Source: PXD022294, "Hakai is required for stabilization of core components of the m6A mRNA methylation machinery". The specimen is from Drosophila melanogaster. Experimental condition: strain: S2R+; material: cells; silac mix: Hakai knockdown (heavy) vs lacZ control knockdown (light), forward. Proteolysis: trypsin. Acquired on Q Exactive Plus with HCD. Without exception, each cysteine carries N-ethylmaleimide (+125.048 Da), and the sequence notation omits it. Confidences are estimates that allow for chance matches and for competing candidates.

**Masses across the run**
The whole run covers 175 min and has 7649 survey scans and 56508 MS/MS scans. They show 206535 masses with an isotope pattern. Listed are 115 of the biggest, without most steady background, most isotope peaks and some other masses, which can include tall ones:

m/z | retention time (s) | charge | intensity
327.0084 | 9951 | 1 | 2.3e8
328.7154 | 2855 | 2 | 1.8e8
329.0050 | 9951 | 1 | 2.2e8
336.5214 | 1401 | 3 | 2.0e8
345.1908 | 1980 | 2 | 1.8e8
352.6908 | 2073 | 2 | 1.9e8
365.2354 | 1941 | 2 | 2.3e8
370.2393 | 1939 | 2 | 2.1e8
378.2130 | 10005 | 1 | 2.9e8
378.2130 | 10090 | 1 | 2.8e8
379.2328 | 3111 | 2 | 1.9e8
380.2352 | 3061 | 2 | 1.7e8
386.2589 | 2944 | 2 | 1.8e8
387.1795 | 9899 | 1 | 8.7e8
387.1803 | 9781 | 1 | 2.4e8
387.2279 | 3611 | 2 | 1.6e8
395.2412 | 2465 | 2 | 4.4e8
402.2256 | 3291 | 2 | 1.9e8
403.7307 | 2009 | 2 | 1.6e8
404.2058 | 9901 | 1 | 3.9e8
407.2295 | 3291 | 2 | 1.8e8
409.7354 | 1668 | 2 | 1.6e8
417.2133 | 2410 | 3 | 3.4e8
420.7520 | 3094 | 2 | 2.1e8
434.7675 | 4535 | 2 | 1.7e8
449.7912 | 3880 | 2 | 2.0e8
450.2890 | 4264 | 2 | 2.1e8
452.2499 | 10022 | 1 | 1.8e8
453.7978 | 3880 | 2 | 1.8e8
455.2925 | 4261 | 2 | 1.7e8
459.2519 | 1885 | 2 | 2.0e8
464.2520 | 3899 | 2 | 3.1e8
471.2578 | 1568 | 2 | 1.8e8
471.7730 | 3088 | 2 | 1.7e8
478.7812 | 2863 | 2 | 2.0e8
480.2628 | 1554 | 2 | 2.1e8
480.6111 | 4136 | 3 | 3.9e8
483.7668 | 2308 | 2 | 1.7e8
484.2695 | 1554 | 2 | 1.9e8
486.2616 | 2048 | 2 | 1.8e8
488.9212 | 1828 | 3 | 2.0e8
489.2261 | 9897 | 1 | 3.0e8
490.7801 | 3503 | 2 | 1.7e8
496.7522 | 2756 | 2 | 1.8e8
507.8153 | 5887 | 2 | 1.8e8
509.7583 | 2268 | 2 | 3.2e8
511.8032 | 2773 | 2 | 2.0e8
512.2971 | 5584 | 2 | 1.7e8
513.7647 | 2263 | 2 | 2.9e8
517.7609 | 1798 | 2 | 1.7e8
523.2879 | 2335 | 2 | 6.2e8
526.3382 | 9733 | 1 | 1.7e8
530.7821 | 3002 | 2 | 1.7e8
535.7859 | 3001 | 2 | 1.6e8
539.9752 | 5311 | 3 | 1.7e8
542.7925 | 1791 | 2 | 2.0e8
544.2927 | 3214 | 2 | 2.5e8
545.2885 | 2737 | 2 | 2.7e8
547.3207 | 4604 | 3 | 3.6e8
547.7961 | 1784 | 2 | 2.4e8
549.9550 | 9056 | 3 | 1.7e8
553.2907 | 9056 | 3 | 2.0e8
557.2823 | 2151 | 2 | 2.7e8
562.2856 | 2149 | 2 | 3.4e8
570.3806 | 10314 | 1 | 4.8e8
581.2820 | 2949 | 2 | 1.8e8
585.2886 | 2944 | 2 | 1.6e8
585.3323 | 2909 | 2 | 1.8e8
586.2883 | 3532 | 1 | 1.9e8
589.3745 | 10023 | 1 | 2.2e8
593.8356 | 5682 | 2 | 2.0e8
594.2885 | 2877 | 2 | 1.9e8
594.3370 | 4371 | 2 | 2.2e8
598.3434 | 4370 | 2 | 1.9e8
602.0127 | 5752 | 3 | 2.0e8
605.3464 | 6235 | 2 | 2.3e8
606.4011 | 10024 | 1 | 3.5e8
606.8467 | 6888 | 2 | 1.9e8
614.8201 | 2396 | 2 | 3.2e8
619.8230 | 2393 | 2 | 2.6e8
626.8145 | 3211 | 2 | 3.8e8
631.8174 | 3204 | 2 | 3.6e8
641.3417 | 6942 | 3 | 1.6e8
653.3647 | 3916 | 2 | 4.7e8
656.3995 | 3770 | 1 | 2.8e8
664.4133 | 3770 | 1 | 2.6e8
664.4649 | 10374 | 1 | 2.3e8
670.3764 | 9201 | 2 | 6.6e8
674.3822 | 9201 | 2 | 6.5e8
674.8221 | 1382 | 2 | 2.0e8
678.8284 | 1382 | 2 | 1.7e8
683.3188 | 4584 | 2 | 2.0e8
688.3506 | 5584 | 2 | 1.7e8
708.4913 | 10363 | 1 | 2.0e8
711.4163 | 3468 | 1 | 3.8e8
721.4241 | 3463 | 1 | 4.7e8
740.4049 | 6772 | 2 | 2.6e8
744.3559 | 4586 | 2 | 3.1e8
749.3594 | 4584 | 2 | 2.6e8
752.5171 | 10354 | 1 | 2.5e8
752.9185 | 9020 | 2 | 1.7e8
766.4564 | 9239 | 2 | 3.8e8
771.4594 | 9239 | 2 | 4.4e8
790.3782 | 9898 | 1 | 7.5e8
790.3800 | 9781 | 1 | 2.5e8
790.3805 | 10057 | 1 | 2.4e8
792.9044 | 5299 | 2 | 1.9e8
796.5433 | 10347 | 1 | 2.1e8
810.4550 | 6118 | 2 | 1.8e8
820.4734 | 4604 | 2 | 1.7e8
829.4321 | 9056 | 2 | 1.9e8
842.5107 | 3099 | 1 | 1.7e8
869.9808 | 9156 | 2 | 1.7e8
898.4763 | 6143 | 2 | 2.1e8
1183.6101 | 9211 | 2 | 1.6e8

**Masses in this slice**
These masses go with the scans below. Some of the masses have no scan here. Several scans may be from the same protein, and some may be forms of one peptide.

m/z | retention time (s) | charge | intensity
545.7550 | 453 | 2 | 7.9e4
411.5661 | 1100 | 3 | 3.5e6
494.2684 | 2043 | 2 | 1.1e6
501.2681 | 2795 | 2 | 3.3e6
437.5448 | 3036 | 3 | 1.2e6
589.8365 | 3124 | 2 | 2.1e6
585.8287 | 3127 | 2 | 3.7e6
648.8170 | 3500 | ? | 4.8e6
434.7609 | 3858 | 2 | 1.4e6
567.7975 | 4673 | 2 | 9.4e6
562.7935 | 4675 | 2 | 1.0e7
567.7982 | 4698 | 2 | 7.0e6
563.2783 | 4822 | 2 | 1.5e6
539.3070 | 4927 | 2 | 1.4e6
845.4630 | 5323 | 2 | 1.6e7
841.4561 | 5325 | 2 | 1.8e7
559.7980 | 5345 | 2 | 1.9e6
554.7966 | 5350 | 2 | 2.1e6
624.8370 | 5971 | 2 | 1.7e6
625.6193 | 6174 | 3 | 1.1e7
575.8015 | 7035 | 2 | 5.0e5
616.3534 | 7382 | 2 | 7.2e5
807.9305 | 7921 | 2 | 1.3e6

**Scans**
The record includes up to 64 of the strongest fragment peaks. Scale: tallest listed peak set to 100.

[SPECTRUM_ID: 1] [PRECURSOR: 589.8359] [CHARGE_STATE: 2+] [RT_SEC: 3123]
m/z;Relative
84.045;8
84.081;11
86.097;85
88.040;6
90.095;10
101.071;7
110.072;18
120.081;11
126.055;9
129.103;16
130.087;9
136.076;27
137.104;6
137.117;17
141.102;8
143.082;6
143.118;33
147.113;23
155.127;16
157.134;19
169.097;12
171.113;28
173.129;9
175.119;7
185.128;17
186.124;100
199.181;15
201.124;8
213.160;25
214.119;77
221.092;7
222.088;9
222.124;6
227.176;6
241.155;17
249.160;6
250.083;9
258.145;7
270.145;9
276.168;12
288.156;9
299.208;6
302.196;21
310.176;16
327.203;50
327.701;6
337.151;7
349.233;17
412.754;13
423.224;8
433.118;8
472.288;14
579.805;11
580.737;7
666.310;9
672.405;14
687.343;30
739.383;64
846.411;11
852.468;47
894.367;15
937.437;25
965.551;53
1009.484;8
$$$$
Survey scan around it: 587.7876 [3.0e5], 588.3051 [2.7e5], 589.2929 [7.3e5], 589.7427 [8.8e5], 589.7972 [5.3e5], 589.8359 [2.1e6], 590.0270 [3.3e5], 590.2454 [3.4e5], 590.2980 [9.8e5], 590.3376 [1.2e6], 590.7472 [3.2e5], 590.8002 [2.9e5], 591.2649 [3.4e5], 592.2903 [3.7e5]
Peak assignments:
155.127 y1 +K(+8)
739.383 y7
852.468 y8 +I
965.551 y9 +L
214.119 b2 +NV
327.203 b3 +L
137.117 y1-H2O
310.176 b3-NH3
186.124 a2
299.208 a3
143.118 internal-IG-CO
171.113 internal-IG
199.181 internal-LI-CO
213.160 internal-VL
227.176 internal-LI
84.045 immonium E-H2O
86.097 immonium L/I
Best hit: NVLIGENNVAK(+8)
Posterior probability: 70%
From: Tyrosine-protein kinase Src64B (Src64B, P00528), if the peptide is right

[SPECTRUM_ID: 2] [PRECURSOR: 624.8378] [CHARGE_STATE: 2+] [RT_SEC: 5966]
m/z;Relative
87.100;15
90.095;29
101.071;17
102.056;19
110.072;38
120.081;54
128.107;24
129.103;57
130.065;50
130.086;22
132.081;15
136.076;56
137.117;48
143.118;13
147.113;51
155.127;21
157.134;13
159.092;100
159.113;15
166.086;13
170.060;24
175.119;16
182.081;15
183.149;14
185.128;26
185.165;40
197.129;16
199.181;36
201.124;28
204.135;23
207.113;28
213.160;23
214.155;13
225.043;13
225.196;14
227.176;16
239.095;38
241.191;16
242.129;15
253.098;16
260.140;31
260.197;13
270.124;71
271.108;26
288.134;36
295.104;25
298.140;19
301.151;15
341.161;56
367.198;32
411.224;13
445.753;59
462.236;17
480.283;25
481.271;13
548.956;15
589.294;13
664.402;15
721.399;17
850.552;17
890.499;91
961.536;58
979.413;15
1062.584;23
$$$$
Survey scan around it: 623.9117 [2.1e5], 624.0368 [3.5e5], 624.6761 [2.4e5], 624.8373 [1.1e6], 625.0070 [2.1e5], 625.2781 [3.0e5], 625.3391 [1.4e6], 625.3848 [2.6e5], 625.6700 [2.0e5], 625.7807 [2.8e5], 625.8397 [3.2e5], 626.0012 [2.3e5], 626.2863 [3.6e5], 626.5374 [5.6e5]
Peak assignments:
147.113 y1 +K
204.135 y2 +G
367.198 y3 +Y
480.283 y4 +I
664.402 y6 +AI
890.499 y8 +PE
445.753 y8++
961.536 y9 +A
481.271 y9++
1062.584 y10 +T
288.134 b2 +WT
129.103 y1-H2O
130.086 y1-NH3
270.124 b2-H2O
341.161 b3-H2O
260.140 a2
157.134 internal-AI-CO
185.128 internal-AI
199.181 internal-II-CO
227.176 internal-II
298.140 internal-APE
411.224 internal-PEAI
102.056 immonium E
136.076 immonium Y
159.092 immonium W
Best hit: WTAPEAIIYGK
Posterior probability: 99%
From: Tyrosine-protein kinase Src64B (Src64B, P00528)

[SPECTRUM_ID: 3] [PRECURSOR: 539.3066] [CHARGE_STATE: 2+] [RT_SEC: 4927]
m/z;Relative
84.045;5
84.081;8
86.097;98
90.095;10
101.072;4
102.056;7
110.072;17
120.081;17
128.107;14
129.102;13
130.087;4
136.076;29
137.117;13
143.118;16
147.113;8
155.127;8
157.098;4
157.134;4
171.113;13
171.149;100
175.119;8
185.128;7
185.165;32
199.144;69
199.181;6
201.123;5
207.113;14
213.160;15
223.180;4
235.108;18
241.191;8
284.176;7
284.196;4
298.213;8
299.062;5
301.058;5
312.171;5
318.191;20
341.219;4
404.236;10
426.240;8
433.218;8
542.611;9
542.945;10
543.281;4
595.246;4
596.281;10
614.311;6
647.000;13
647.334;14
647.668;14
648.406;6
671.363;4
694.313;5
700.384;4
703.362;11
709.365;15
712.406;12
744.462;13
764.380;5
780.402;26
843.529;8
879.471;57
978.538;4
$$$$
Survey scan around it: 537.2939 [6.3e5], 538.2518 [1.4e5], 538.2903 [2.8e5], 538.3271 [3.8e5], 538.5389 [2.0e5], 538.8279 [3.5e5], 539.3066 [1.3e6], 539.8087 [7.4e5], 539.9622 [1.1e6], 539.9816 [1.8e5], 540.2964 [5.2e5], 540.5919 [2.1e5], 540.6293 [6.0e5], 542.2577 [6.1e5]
Peak assignments:
155.127 y1 +K(+8)
318.191 y2 +Y
433.218 y3 +D
596.281 y4 +Y
709.365 y5 +L
780.402 y6 +A
879.471 y7 +V
978.538 y8 +V
199.144 b2 +VV
298.213 b3 +V
137.117 y1-H2O
171.149 a2
143.118 internal-VA-CO
157.134 internal-AL-CO
171.113 internal-VA
185.128 internal-AL
284.196 internal-VAL
86.097 immonium L/I
136.076 immonium Y
Best hit: VVVALYDYK(+8)
Posterior probability: 99%
From: Tyrosine-protein kinase Src64B (Src64B, P00528)

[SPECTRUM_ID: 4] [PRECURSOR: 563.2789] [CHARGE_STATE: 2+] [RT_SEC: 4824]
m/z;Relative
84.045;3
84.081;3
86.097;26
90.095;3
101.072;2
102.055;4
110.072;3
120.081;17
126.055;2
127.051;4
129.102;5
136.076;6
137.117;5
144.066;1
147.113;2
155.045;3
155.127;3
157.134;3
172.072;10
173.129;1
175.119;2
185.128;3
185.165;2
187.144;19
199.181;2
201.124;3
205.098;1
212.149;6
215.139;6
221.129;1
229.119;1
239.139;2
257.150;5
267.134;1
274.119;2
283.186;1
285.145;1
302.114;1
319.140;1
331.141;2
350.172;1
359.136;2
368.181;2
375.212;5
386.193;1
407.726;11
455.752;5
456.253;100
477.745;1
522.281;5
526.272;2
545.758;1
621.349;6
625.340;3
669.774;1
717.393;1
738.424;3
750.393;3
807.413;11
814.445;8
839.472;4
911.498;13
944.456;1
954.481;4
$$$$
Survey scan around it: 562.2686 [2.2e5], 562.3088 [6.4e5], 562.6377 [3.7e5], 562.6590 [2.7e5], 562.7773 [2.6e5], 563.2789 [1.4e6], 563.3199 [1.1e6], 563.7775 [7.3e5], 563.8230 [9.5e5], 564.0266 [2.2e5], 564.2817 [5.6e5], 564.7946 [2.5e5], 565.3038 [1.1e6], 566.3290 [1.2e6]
Peak assignments:
155.127 y1 +K(+8)
212.149 y2 +G
375.212 y3 +Y
522.281 y4 +F
621.349 y5 +V
750.393 y6 +E
807.413 y7 +G
954.481 y8 +F
477.745 y8++
172.072 b2 +GN
319.140 b3 +F
137.117 y1-H2O
155.045 b2-NH3
302.114 b3-NH3
359.136 b4-NH3
84.045 immonium E-H2O
102.055 immonium E
120.081 immonium F
136.076 immonium Y
Best hit: GNFGEVFYGK(+8)
Posterior probability: 99%
From: Tyrosine-protein kinase Src64B (Src64B, P00528)

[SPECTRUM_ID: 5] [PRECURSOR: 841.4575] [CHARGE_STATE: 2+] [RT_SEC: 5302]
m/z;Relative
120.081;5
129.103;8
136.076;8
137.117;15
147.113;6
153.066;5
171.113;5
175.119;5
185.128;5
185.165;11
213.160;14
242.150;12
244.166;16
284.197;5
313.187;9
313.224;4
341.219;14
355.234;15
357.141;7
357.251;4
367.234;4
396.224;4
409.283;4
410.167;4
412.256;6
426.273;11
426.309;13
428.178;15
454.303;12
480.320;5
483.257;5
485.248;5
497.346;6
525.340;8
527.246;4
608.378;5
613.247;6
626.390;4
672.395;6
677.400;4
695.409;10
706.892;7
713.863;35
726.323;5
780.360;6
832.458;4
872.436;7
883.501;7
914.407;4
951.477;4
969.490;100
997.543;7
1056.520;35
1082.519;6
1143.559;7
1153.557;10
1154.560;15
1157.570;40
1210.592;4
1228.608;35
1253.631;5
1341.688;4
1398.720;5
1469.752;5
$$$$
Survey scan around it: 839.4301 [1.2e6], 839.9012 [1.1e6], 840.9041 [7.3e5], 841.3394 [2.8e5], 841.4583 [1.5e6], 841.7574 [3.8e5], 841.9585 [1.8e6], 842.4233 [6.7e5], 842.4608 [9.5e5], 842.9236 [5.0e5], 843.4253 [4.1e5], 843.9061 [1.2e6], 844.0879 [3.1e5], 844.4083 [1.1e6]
Peak assignments:
147.113 y1 +K
244.166 y2 +P
357.251 y3 +L
872.436 y8
969.490 y9 +P
485.248 y9++
1056.520 y10 +S
1157.570 y11 +T
1228.608 y12 +A
1341.688 y13 +L
1398.720 y14 +G
1469.752 y15 +A
213.160 b2 +LV
284.197 b3 +A
341.219 b4 +G
454.303 b5 +L
525.340 b6 +A
626.390 b7 +T
129.103 y1-H2O
951.477 y9-H2O
1210.592 y12-H2O
608.378 b7-H2O
695.409 b8-H2O
185.165 a2
313.224 a4
426.309 a5
497.346 a6
832.458 parent-H2O++
171.113 internal-VA
185.128 internal-LA
242.150 internal-AGL
313.187 internal-AGLA
613.247 internal-PPSSED
Best hit: LVAGLATSPPSSEDLPK
Posterior probability: 99%
From: Putative apoptosis-inducing factor 1, mitochondrial (AIF, Q9VQ79)

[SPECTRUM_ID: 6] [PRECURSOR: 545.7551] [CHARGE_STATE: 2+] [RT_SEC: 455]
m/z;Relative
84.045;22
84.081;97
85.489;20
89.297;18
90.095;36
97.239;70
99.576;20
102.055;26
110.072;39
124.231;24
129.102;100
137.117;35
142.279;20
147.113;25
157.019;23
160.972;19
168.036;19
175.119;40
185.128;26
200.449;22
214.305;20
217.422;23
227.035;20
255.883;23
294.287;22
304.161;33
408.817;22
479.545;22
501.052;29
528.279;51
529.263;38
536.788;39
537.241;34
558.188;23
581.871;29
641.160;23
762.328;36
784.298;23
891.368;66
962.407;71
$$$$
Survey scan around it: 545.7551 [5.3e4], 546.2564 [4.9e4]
Peak assignments:
175.119 y1 +R
304.161 y2 +E
762.328 y6
891.368 y7 +E
962.407 y8 +A
529.263 b5
537.241 parent-NH3++
84.045 immonium E-H2O
84.081 immonium K-NH3
102.055 immonium E
Best hit: KAEAEEEER
Posterior probability: 99%
From: Putative apoptosis-inducing factor 1, mitochondrial (AIF, Q9VQ79)

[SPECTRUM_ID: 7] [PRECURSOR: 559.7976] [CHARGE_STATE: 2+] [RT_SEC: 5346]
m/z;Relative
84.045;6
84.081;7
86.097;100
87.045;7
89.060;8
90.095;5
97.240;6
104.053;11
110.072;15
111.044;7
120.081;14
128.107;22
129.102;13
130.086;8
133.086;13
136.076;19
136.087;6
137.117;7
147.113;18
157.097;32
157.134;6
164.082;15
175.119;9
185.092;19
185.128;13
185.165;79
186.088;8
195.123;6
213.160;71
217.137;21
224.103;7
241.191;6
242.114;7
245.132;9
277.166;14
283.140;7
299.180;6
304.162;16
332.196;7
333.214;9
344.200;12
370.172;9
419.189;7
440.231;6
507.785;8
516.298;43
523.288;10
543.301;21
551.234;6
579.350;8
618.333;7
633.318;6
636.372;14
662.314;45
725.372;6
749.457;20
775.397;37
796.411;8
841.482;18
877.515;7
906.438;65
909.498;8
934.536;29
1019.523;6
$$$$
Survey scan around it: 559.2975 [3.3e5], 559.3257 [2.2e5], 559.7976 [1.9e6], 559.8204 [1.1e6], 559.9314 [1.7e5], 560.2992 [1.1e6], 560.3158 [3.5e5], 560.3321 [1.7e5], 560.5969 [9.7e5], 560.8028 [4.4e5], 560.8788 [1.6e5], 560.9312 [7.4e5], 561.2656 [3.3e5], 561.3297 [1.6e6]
Peak assignments:
185.128 y1 +R(+10)
332.196 y2 +F
662.314 y5 +SNE
775.397 y6 +I
906.438 y7 +M
1019.523 y8 +L
213.160 b2 +VL
344.200 b3 +M
185.165 a2
217.137 internal-LM-CO
245.132 internal-LM
84.045 immonium E-H2O
86.097 immonium L/I
104.053 immonium M
120.081 immonium F
Best hit: VLMISNEFR(+10)
Posterior probability: 99%
From: Putative apoptosis-inducing factor 1, mitochondrial (AIF, Q9VQ79)

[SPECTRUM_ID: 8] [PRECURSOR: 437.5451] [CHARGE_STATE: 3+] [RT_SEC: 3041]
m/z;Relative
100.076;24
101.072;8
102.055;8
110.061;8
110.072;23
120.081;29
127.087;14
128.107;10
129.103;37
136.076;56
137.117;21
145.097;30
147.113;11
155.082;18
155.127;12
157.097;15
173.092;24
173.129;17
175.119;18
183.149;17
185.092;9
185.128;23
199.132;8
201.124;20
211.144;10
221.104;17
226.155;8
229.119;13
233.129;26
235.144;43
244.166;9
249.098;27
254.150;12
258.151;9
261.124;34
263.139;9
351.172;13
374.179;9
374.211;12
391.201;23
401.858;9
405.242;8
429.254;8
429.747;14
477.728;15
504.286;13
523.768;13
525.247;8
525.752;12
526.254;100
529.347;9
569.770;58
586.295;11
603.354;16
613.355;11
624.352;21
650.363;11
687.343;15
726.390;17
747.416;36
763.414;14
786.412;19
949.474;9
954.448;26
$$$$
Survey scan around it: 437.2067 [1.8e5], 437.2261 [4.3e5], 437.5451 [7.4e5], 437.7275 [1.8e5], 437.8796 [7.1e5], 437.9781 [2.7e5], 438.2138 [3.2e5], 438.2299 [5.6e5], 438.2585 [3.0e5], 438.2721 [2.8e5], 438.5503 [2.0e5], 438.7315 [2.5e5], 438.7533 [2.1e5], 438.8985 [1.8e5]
Peak assignments:
185.128 y1 +R(+10)
726.390 y5
954.448 y6 +C
477.728 y6++
526.254 y7++ +P
351.172 y7+++
569.770 y8++ +S
173.092 b2 +AT
155.082 b2-H2O
145.097 a2
102.055 immonium E
120.081 immonium F
Best hit: ATSPCEEFK(+8)R(+10)
Posterior probability: 99%
From: Putative apoptosis-inducing factor 1, mitochondrial (AIF, Q9VQ79)

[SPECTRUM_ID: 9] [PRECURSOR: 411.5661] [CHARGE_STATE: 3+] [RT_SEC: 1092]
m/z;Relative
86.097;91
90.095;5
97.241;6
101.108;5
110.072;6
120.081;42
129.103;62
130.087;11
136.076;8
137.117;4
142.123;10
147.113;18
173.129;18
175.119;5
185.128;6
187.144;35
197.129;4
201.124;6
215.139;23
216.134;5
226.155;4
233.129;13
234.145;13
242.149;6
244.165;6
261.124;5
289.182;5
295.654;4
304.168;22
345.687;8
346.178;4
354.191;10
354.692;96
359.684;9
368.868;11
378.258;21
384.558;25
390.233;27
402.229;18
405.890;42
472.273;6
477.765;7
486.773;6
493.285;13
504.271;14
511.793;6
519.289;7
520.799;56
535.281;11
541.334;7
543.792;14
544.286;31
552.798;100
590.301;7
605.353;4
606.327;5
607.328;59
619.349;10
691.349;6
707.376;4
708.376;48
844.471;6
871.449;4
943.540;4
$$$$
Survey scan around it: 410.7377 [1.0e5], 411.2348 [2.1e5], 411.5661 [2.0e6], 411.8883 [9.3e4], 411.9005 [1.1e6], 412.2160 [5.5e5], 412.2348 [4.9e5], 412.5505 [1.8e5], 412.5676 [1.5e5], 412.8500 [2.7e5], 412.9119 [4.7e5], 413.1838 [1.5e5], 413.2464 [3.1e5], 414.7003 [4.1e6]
Peak assignments:
147.113 y1 +K
234.145 y2 +S
541.334 y5 +PPL
844.471 y7 +M(ox)R
504.271 y8++ +Y
552.798 y9++ +P
368.868 y9+++
226.155 b2 +KP
543.792 b9++
129.103 y1-H2O
130.087 y1-NH3
216.134 y2-H2O
943.540 y8-CH4SO
472.273 y8-CH4SO++
520.799 y9-CH4SO++
544.286 y9-NH3++
535.281 b9-NH3++
101.108 a1
390.233 parent-CH4SO+++
405.890 parent-NH3+++
86.097 immonium L/I
136.076 immonium Y
Best hit: KPYM(ox)RPPLSK
Posterior probability: 99%
From: Putative apoptosis-inducing factor 1, mitochondrial (AIF, Q9VQ79)

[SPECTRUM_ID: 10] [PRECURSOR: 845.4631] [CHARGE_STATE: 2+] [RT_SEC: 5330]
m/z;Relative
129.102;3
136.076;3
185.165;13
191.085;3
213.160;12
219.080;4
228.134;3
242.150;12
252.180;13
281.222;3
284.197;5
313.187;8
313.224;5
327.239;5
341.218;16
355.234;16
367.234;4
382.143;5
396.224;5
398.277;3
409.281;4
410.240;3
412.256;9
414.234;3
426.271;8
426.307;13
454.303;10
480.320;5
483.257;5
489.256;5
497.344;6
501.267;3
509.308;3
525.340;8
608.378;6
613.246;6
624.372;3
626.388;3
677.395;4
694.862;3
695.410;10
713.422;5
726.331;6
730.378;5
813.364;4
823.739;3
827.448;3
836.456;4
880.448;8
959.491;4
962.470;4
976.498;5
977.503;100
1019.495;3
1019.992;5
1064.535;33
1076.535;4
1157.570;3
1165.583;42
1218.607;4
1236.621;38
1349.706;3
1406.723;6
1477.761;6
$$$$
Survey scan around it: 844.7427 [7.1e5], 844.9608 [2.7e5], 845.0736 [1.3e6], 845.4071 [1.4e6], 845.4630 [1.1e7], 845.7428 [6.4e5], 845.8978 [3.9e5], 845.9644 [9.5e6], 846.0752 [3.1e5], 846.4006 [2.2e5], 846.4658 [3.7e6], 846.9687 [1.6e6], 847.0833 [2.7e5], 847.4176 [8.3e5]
Against scan 5, the neutral mass is about 8.01 Da heavier. Shared peaks include that scan's b2, b3, b4, b5, b6 and b7. Moved by the same mass, divided by the ion's charge: scan 5's y2 to 252.180, y8 to 880.448, y9 to 977.503, y9++ to 489.256, y10 to 1064.535.
Peak assignments:
252.180 y2 +PK(+8)
880.448 y8
977.503 y9 +P
489.256 y9++
1064.535 y10 +S
1165.583 y11 +T
1236.621 y12 +A
1349.706 y13 +L
1406.723 y14 +G
1477.761 y15 +A
213.160 b2 +LV
284.197 b3 +A
341.218 b4 +G
454.303 b5 +L
525.340 b6 +A
626.388 b7 +T
713.422 b8 +S
959.491 y9-H2O
1218.607 y12-H2O
694.862 y14-H2O++
730.378 y15-H2O++
608.378 b7-H2O
695.410 b8-H2O
185.165 a2
313.224 a4
426.307 a5
497.344 a6
836.456 parent-H2O++
228.134 internal-VAG
242.150 internal-AGL
313.187 internal-AGLA
613.246 internal-PPSSED
Best hit: LVAGLATSPPSSEDLPK(+8)
Posterior probability: 99%
From: Putative apoptosis-inducing factor 1, mitochondrial (AIF, Q9VQ79)

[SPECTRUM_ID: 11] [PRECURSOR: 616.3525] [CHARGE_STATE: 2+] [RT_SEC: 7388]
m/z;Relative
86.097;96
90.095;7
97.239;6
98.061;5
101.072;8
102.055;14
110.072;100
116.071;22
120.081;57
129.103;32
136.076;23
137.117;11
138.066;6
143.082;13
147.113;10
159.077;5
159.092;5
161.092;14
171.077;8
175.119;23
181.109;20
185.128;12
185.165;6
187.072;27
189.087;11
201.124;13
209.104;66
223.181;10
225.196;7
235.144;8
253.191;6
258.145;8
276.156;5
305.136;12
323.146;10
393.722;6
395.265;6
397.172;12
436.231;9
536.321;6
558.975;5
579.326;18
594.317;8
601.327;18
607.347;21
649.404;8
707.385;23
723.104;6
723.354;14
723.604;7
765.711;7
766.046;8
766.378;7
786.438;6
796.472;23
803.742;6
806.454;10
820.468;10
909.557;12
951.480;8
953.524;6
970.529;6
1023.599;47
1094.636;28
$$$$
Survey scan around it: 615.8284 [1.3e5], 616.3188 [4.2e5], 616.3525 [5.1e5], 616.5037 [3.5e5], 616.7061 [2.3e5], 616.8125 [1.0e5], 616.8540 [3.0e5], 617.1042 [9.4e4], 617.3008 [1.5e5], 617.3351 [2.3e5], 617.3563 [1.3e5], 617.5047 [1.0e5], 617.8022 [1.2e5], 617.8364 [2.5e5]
Peak assignments:
175.119 y1 +R
536.321 y4 +TLF
649.404 y5 +L
796.472 y6 +F
909.557 y7 +I
1023.599 y8 +N
1094.636 y9 +A
209.104 b2 +HA
323.146 b3 +N
436.231 b4 +I
305.136 b3-H2O
181.109 a2
607.347 parent-H2O++
86.097 immonium L/I
110.072 immonium H
120.081 immonium F
Best hit: HANIFLTLFR
Posterior probability: 99%
From: AT01533p (Tmem214, Q9VKM7)

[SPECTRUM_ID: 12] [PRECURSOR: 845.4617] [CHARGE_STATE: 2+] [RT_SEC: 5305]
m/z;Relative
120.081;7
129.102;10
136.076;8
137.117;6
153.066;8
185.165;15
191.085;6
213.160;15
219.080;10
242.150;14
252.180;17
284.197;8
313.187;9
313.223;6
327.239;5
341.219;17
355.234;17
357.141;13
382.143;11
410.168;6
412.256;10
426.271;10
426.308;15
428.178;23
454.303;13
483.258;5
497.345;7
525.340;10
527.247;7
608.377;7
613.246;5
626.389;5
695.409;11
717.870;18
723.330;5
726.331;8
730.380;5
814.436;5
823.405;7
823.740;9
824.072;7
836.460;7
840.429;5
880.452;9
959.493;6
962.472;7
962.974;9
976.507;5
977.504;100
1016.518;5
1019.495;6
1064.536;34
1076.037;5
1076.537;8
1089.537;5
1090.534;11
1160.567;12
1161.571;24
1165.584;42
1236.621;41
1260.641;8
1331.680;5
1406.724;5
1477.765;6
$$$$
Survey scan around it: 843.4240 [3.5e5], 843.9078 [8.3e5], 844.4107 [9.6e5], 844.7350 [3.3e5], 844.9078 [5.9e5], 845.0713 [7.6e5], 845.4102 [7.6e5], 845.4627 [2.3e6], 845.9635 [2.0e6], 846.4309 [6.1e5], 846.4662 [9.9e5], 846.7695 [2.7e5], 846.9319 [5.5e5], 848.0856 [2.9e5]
Same precursor as scan 10 and at about the same time. Recurring here: that scan's y2, y8, y9, y10, y11, y12, y14 and y15.
Peak assignments:
252.180 y2 +PK(+8)
880.452 y8
977.504 y9 +P
1064.536 y10 +S
1165.584 y11 +T
1236.621 y12 +A
1406.724 y14 +GL
1477.765 y15 +A
213.160 b2 +LV
284.197 b3 +A
341.219 b4 +G
454.303 b5 +L
525.340 b6 +A
626.389 b7 +T
137.117 y1-H2O
959.493 y9-H2O
730.380 y15-H2O++
608.377 b7-H2O
695.409 b8-H2O
185.165 a2
313.223 a4
426.308 a5
497.345 a6
836.460 parent-H2O++
242.150 internal-AGL
313.187 internal-AGLA
613.246 internal-PPSSED
Best hit: LVAGLATSPPSSEDLPK(+8)
Posterior probability: 99%
From: Putative apoptosis-inducing factor 1, mitochondrial (AIF, Q9VQ79)

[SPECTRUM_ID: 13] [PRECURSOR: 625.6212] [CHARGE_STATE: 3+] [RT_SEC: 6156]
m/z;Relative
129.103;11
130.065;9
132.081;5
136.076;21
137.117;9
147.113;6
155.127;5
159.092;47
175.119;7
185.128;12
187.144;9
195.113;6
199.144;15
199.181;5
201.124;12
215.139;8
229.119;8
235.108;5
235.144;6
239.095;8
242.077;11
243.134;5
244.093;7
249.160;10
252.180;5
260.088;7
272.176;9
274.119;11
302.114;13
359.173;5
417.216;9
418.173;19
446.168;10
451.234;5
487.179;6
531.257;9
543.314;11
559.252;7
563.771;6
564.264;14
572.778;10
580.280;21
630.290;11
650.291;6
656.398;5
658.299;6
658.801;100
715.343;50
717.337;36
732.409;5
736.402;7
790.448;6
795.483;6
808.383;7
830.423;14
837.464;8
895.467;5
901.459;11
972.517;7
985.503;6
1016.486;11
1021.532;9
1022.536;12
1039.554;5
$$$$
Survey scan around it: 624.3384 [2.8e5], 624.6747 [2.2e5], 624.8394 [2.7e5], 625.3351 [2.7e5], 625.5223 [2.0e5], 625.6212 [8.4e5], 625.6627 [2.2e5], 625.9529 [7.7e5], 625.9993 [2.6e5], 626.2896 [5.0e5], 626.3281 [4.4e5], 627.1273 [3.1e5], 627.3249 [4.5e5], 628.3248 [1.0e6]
Peak assignments: none
Best hit: no peptide assigned

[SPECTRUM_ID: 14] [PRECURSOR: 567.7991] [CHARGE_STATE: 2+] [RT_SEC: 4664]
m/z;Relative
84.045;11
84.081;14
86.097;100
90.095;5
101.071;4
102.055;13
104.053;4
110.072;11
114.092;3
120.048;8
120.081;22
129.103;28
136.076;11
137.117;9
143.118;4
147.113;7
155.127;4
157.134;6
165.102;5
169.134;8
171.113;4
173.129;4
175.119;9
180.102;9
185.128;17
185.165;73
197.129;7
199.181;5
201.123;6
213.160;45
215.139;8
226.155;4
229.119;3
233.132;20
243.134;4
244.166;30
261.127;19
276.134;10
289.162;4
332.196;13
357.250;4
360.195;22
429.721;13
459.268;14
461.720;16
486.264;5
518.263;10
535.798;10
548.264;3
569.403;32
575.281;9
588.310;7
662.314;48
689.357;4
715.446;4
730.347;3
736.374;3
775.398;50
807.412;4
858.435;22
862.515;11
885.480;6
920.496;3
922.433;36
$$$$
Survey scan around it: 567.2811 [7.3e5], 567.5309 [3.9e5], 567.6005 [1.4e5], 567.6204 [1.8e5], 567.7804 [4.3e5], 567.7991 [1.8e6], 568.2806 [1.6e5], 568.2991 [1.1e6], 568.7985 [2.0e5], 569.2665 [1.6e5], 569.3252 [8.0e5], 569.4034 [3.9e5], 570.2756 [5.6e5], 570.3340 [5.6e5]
Compared with scan 7, the neutral mass is about 16.00 Da heavier. The peaks in common include that scan's b2, y1, y2, y5 and y6. Moved by the same mass: that scan's b3 to 360.195, y7 to 922.433.
Peak assignments:
185.128 y1 +R(+10)
332.196 y2 +F
575.281 y4 +NE
662.314 y5 +S
775.398 y6 +I
922.433 y7 +M(ox)
461.720 y7++
518.263 y8++ +L
213.160 b2 +VL
360.195 b3 +M(ox)
858.435 y7-CH4SO
429.721 y7-CH4SO++
486.264 y8-CH4SO++
185.165 a2
535.798 parent-CH4SO++
173.129 internal-IS-CO
201.123 internal-IS
233.132 internal-LM(ox)-CO
261.127 internal-LM(ox)
84.045 immonium E-H2O
86.097 immonium L/I
102.055 immonium E
104.053 immonium M
120.081 immonium F
Best hit: VLM(ox)ISNEFR(+10)
Posterior probability: 99%
From: Putative apoptosis-inducing factor 1, mitochondrial (AIF, Q9VQ79)

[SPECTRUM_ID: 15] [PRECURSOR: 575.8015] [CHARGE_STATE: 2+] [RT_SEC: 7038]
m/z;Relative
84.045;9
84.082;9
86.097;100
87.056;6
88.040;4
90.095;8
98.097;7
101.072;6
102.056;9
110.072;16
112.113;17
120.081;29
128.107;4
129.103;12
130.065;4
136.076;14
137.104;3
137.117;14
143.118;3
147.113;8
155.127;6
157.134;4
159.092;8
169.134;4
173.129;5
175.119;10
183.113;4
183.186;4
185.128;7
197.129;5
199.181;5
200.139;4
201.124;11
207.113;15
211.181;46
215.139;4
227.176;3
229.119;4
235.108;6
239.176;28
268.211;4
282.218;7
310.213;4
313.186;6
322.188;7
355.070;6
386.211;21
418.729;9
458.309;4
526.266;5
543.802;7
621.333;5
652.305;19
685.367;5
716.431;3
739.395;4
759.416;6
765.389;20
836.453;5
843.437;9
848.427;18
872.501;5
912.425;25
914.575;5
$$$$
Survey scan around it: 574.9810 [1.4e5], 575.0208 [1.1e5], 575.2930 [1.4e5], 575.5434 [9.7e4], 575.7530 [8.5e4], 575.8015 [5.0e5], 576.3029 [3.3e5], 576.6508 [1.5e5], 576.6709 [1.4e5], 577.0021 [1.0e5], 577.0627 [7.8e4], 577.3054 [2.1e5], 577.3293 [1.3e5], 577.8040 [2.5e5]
Peak assignments:
175.119 y1 +R
322.188 y2 +F
652.305 y5 +SNE
765.389 y6 +I
912.425 y7 +M(ox)
239.176 b2 +(+26)-VL
386.211 b3 +M(ox)
848.427 y7-CH4SO
98.097 a1
211.181 a2
543.802 parent-CH4SO++
173.129 internal-IS-CO
183.113 internal-IS-H2O
201.124 internal-IS
84.045 immonium E-H2O
86.097 immonium L/I
87.056 immonium N
102.056 immonium E
120.081 immonium F
Best hit: (+26)-VLM(ox)ISNEFR
Posterior probability: 75%
From: Putative apoptosis-inducing factor 1, mitochondrial (AIF, Q9VQ79), if the peptide is right

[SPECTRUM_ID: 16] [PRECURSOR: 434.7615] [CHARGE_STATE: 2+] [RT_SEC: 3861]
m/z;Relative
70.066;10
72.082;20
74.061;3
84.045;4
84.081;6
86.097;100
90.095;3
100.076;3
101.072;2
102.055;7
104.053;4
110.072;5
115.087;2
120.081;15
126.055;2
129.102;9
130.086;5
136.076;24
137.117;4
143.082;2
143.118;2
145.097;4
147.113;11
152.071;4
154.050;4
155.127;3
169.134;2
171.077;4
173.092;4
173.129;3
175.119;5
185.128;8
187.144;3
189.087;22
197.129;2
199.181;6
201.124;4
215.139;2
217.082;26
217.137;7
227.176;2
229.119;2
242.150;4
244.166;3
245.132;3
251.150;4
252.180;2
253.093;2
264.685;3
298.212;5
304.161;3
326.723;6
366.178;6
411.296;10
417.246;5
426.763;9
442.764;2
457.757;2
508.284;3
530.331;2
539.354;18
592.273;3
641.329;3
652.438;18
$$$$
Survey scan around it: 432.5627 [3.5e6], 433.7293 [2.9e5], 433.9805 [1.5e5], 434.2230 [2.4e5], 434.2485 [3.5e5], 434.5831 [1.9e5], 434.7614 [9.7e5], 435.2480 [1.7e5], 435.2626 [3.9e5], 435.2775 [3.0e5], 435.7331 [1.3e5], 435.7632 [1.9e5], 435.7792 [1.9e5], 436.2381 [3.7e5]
Peak assignments:
185.128 y1 +R(+10)
298.212 y2 +L
411.296 y3 +L
539.354 y4 +Q
652.438 y5 +I
326.723 y5++
217.082 b2 +SE
189.087 a2
199.181 internal-LL-CO
227.176 internal-LL
242.150 internal-IQ
84.045 immonium E-H2O
86.097 immonium L/I
101.072 immonium Q
102.055 immonium E
Best hit: SEIQLLR(+10)
Posterior probability: 98%
From: Tyrosine-protein kinase Src64B (Src64B, P00528)

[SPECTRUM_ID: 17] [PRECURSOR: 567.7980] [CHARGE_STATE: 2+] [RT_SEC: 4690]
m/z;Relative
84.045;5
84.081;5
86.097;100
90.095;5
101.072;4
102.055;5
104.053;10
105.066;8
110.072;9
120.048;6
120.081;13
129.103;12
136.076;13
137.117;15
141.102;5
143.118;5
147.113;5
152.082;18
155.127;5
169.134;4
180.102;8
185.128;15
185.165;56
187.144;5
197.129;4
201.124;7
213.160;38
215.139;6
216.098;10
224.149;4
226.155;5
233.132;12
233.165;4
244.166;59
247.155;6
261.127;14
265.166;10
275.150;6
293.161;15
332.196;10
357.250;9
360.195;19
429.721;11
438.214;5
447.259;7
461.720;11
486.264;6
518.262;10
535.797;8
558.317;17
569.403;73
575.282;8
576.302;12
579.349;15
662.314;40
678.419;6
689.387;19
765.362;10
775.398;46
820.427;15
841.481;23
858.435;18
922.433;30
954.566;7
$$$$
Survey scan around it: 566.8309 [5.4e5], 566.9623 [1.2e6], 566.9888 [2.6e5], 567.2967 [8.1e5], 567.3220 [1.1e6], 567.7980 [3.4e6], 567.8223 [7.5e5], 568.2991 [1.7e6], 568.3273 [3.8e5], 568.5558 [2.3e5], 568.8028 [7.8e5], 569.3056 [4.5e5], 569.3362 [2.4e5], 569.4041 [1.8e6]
The same precursor as scan 14 and at about the same time. Shared peaks include scan 14's y1, y2, y4, y5, y6, y7, y7++ and y8++.
Peak assignments:
185.128 y1 +R(+10)
332.196 y2 +F
575.282 y4 +NE
662.314 y5 +S
775.398 y6 +I
922.433 y7 +M(ox)
461.720 y7++
518.262 y8++ +L
213.160 b2 +VL
360.195 b3 +M(ox)
858.435 y7-CH4SO
429.721 y7-CH4SO++
486.264 y8-CH4SO++
185.165 a2
535.797 parent-CH4SO++
201.124 internal-IS
233.132 internal-LM(ox)-CO
261.127 internal-LM(ox)
84.045 immonium E-H2O
86.097 immonium L/I
102.055 immonium E
104.053 immonium M
120.081 immonium F
Best hit: VLM(ox)ISNEFR(+10)
Posterior probability: 99%
From: Putative apoptosis-inducing factor 1, mitochondrial (AIF, Q9VQ79)

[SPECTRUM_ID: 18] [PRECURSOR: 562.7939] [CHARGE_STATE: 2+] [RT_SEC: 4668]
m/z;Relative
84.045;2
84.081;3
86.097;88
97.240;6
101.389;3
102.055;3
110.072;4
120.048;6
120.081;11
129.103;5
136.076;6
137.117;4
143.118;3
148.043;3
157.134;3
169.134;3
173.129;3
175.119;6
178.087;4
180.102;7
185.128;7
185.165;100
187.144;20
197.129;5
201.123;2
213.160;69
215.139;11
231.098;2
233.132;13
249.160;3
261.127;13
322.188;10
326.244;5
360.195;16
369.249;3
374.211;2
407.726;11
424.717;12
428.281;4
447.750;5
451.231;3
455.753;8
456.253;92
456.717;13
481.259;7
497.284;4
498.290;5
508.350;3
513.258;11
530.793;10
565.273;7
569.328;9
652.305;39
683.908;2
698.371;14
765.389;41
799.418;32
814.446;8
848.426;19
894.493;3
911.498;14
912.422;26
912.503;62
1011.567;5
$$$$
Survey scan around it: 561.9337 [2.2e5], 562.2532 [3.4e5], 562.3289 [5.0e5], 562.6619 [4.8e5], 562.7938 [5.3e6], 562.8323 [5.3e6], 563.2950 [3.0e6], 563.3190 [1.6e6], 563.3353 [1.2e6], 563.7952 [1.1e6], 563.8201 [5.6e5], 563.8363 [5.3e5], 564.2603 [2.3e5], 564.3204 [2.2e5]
Compared with scan 17, this peptide measures about 10.01 Da lighter. Recurring here: scan 17's b2 and b3. Shifted by that mass: scan 17's y1 to 175.119, y2 to 322.188, y4 to 565.273, y5 to 652.305, y6 to 765.389.
Peak assignments:
175.119 y1 +R
322.188 y2 +F
451.231 y3 +E
565.273 y4 +N
652.305 y5 +S
765.389 y6 +I
912.422 y7 +M(ox)
456.717 y7++
513.258 y8++ +L
213.160 b2 +VL
360.195 b3 +M(ox)
848.426 y7-CH4SO
424.717 y7-CH4SO++
481.259 y8-CH4SO++
185.165 a2
530.793 parent-CH4SO++
173.129 internal-IS-CO
201.123 internal-IS
233.132 internal-LM(ox)-CO
261.127 internal-LM(ox)
374.211 internal-LM(ox)I
84.045 immonium E-H2O
86.097 immonium L/I
102.055 immonium E
120.081 immonium F
Best hit: VLM(ox)ISNEFR
Posterior probability: 99%
From: Putative apoptosis-inducing factor 1, mitochondrial (AIF, Q9VQ79)

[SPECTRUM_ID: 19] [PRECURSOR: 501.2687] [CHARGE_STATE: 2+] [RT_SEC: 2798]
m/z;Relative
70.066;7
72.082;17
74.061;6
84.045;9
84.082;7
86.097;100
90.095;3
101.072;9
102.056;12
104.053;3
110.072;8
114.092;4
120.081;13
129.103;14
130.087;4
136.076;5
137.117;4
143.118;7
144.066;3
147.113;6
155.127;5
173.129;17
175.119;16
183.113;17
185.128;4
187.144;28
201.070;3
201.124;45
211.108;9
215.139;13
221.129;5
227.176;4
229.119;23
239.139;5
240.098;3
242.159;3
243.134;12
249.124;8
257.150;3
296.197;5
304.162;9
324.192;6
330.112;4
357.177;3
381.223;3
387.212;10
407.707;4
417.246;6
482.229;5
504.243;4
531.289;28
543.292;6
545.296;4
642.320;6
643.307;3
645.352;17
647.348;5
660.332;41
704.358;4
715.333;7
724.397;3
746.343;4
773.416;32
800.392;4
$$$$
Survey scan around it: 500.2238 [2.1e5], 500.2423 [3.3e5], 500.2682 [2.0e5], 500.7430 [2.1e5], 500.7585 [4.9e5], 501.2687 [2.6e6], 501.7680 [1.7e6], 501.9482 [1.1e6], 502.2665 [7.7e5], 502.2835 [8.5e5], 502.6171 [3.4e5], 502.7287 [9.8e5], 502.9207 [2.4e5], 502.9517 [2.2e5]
Peak assignments:
175.119 y1 +R
304.162 y2 +E
417.246 y3 +I
531.289 y4 +N
660.332 y5 +E
773.416 y6 +I
387.212 y6++
229.119 b2 +EV
642.320 y5-H2O
643.307 y5-NH3
211.108 b2-H2O
324.192 b3-H2O
102.056 a1
201.124 a2
215.139 internal-IE-CO
243.134 internal-IE
357.177 internal-IEN
72.082 immonium V
84.045 immonium E-H2O
86.097 immonium L/I
Best hit: EVIENIER
Posterior probability: 99%
From: Tyrosine-protein kinase Src64B (Src64B, P00528)

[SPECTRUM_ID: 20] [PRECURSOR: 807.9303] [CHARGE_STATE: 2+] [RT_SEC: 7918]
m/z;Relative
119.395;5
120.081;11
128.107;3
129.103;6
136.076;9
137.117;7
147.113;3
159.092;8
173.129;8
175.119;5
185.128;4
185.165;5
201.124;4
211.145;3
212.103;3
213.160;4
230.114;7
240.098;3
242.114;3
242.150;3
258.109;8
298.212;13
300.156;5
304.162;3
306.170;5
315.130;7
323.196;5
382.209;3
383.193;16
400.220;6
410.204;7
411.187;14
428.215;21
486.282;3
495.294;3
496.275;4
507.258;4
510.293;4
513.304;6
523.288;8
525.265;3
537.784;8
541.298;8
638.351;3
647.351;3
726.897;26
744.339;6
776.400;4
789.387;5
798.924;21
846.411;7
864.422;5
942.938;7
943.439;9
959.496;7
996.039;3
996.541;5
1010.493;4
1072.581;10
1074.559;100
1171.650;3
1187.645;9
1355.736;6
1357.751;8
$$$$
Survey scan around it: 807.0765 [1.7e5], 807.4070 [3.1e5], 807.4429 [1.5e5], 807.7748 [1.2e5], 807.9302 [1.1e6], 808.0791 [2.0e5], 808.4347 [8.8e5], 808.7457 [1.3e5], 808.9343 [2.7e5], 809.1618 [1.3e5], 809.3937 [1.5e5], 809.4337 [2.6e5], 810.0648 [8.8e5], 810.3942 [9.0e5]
Peak assignments:
175.119 y1 +R
304.162 y2 +E
864.422 y7
1074.559 y9 +PL
537.784 y9++
1187.645 y10 +I
1357.751 y12 +GL
258.109 b2 +QE
315.130 b3 +G
428.215 b4 +L
541.298 b5 +I
638.351 b6 +P
846.411 y7-H2O
959.496 y8-H2O
240.098 b2-H2O
410.204 b4-H2O
411.187 b4-NH3
523.288 b5-H2O
230.114 a2
400.220 a4
513.304 a5
798.924 parent-H2O++
211.145 internal-IP
300.156 internal-EGL
120.081 immonium F
Best hit: QEGLIPLNFVAEER
Posterior probability: 99%
From: Tyrosine-protein kinase Src64B (Src64B, P00528)

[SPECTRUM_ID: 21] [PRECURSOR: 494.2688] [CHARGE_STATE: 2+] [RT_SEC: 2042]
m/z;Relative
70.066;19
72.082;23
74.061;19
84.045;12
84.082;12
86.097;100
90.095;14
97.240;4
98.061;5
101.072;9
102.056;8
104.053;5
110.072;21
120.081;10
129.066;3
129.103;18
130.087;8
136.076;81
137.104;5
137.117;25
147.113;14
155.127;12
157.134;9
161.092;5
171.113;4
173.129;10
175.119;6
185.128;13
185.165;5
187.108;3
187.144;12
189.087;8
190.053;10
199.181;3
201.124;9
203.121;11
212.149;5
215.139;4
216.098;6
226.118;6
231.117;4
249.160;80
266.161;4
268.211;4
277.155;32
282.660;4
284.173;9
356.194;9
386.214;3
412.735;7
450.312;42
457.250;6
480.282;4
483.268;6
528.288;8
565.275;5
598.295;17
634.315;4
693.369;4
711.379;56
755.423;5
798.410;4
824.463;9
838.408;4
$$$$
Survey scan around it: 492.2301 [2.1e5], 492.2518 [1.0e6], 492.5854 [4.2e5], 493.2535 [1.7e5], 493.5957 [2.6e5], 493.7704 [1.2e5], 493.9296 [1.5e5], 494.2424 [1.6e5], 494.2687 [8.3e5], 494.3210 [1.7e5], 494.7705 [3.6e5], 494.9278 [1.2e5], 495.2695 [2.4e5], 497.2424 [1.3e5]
Peak assignments:
147.113 y1 +K
284.173 y2 +H
483.268 y4 +QA
598.295 y5 +D
711.379 y6 +L
356.194 y6++
824.463 y7 +L
412.735 y7++
277.155 b2 +YL
129.103 y1-H2O
130.087 y1-NH3
266.161 y2-H2O
693.369 y6-H2O
249.160 a2
84.045 immonium Q-NH3
84.082 immonium K-NH3
86.097 immonium L/I
101.072 immonium Q
110.072 immonium H
136.076 immonium Y
Best hit: YLLDQAHK
Posterior probability: 99%
From: Serine/threonine-protein kinase minibrain (mnb, P49657)

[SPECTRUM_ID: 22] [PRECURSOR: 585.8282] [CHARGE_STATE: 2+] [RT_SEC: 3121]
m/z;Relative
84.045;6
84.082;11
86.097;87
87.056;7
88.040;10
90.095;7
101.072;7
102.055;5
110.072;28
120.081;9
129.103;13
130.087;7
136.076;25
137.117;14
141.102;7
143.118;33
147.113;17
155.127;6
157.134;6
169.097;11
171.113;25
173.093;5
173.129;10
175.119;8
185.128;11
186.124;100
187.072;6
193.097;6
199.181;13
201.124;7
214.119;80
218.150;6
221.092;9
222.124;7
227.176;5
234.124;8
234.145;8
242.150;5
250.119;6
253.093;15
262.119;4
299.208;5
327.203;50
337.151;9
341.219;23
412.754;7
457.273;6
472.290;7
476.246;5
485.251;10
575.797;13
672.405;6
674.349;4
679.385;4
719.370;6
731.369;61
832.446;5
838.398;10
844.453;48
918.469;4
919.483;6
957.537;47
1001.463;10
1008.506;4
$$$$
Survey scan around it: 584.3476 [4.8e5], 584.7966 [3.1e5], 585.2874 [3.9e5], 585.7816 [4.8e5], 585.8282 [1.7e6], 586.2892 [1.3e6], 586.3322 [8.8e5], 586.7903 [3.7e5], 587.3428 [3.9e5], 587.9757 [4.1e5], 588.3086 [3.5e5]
Peak assignments:
147.113 y1 +K
218.150 y2 +A
674.349 y6
731.369 y7 +G
844.453 y8 +I
957.537 y9 +L
214.119 b2 +NV
327.203 b3 +L
129.103 y1-H2O
130.087 y1-NH3
201.124 y2-NH3
87.056 a1
186.124 a2
299.208 a3
143.118 internal-IG-CO
171.113 internal-IG
187.072 internal-GE
199.181 internal-LI-CO
227.176 internal-LI
84.045 immonium E-H2O
84.082 immonium K-NH3
86.097 immonium L/I
102.055 immonium E
Best hit: NVLIGENNVAK
Posterior probability: 99%
From: Tyrosine-protein kinase Src64B (Src64B, P00528)

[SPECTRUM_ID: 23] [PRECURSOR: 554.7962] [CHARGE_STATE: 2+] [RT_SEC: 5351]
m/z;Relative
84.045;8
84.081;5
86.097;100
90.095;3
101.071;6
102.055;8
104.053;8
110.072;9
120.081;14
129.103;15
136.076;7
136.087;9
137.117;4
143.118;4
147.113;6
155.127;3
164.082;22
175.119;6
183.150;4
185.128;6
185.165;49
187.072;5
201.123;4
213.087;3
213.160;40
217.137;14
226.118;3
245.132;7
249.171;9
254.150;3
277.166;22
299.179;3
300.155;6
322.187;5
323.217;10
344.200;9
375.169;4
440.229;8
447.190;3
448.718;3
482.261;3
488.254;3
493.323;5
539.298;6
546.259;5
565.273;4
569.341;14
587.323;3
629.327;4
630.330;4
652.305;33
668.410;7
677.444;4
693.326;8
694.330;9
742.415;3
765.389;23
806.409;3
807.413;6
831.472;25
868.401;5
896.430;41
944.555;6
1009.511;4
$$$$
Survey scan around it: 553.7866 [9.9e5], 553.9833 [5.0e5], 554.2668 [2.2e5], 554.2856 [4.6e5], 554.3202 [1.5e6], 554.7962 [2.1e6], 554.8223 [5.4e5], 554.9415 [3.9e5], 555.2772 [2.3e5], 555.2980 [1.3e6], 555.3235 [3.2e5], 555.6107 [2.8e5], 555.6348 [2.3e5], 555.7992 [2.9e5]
Against scan 7, the neutral mass is about 10.00 Da lighter. Recurring here: scan 7's b2 and b3. Shifted by that mass: scan 7's y1 to 175.119, y2 to 322.187, y5 to 652.305, y6 to 765.389, y7 to 896.430.
Peak assignments:
175.119 y1 +R
322.187 y2 +F
565.273 y4 +NE
652.305 y5 +S
765.389 y6 +I
896.430 y7 +M
448.718 y7++
1009.511 y8 +L
213.160 b2 +VL
344.200 b3 +M
185.165 a2
201.123 internal-IS
217.137 internal-LM-CO
245.132 internal-LM
84.045 immonium E-H2O
86.097 immonium L/I
102.055 immonium E
104.053 immonium M
120.081 immonium F
Best hit: VLMISNEFR
Posterior probability: 99%
From: Putative apoptosis-inducing factor 1, mitochondrial (AIF, Q9VQ79)

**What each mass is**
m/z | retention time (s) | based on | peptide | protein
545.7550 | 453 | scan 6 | KAEAEEEER | AIF
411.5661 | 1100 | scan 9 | KPYM(ox)RPPLSK | AIF
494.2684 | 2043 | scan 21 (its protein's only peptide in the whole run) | YLLDQAHK | mnb (rests on one peptide)
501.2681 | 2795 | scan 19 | EVIENIER | Src64B
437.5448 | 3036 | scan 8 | ATSPCEEFK(+8)R(+10) | AIF
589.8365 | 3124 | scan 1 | NVLIGENNVAK(+8) (uncertain) | Src64B, if the peptide is right
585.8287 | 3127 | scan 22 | NVLIGENNVAK | Src64B
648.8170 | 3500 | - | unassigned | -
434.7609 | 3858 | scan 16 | SEIQLLR(+10) | Src64B
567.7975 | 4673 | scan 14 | VLM(ox)ISNEFR(+10) | AIF
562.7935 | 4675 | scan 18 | VLM(ox)ISNEFR | AIF
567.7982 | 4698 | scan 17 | VLM(ox)ISNEFR(+10) | AIF
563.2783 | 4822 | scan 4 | GNFGEVFYGK(+8) | Src64B
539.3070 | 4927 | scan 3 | VVVALYDYK(+8) | Src64B
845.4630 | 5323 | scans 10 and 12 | LVAGLATSPPSSEDLPK(+8) | AIF
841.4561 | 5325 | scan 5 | LVAGLATSPPSSEDLPK | AIF
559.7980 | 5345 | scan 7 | VLMISNEFR(+10) | AIF
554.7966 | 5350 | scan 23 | VLMISNEFR | AIF
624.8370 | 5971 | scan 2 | WTAPEAIIYGK | Src64B
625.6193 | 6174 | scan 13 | unassigned | -
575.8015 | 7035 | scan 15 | (+26)-VLM(ox)ISNEFR (uncertain) | AIF, if the peptide is right
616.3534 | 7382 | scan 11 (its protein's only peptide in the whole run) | HANIFLTLFR | Tmem214 (rests on one peptide)
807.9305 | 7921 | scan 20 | QEGLIPLNFVAEER | Src64B

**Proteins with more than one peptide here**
- Scans 2, 3, 4, 16, 19, 20 and 22: 7 peptides of Tyrosine-protein kinase Src64B (Src64B, P00528). These scans cover residues 99-107, 142-155, 282-288, 293-302, 409-419, 446-456 and 488-495 of its 552 residues. Scan 1 may belong here too.
- Scans 5, 6, 7, 8, 9, 10, 12, 14, 17, 18 and 23: 5 peptides of Putative apoptosis-inducing factor 1, mitochondrial (AIF, Q9VQ79). These scans cover residues 149-158, 225-233, 237-253 and 282-300 of its 739 residues. Scan 15 may belong here too.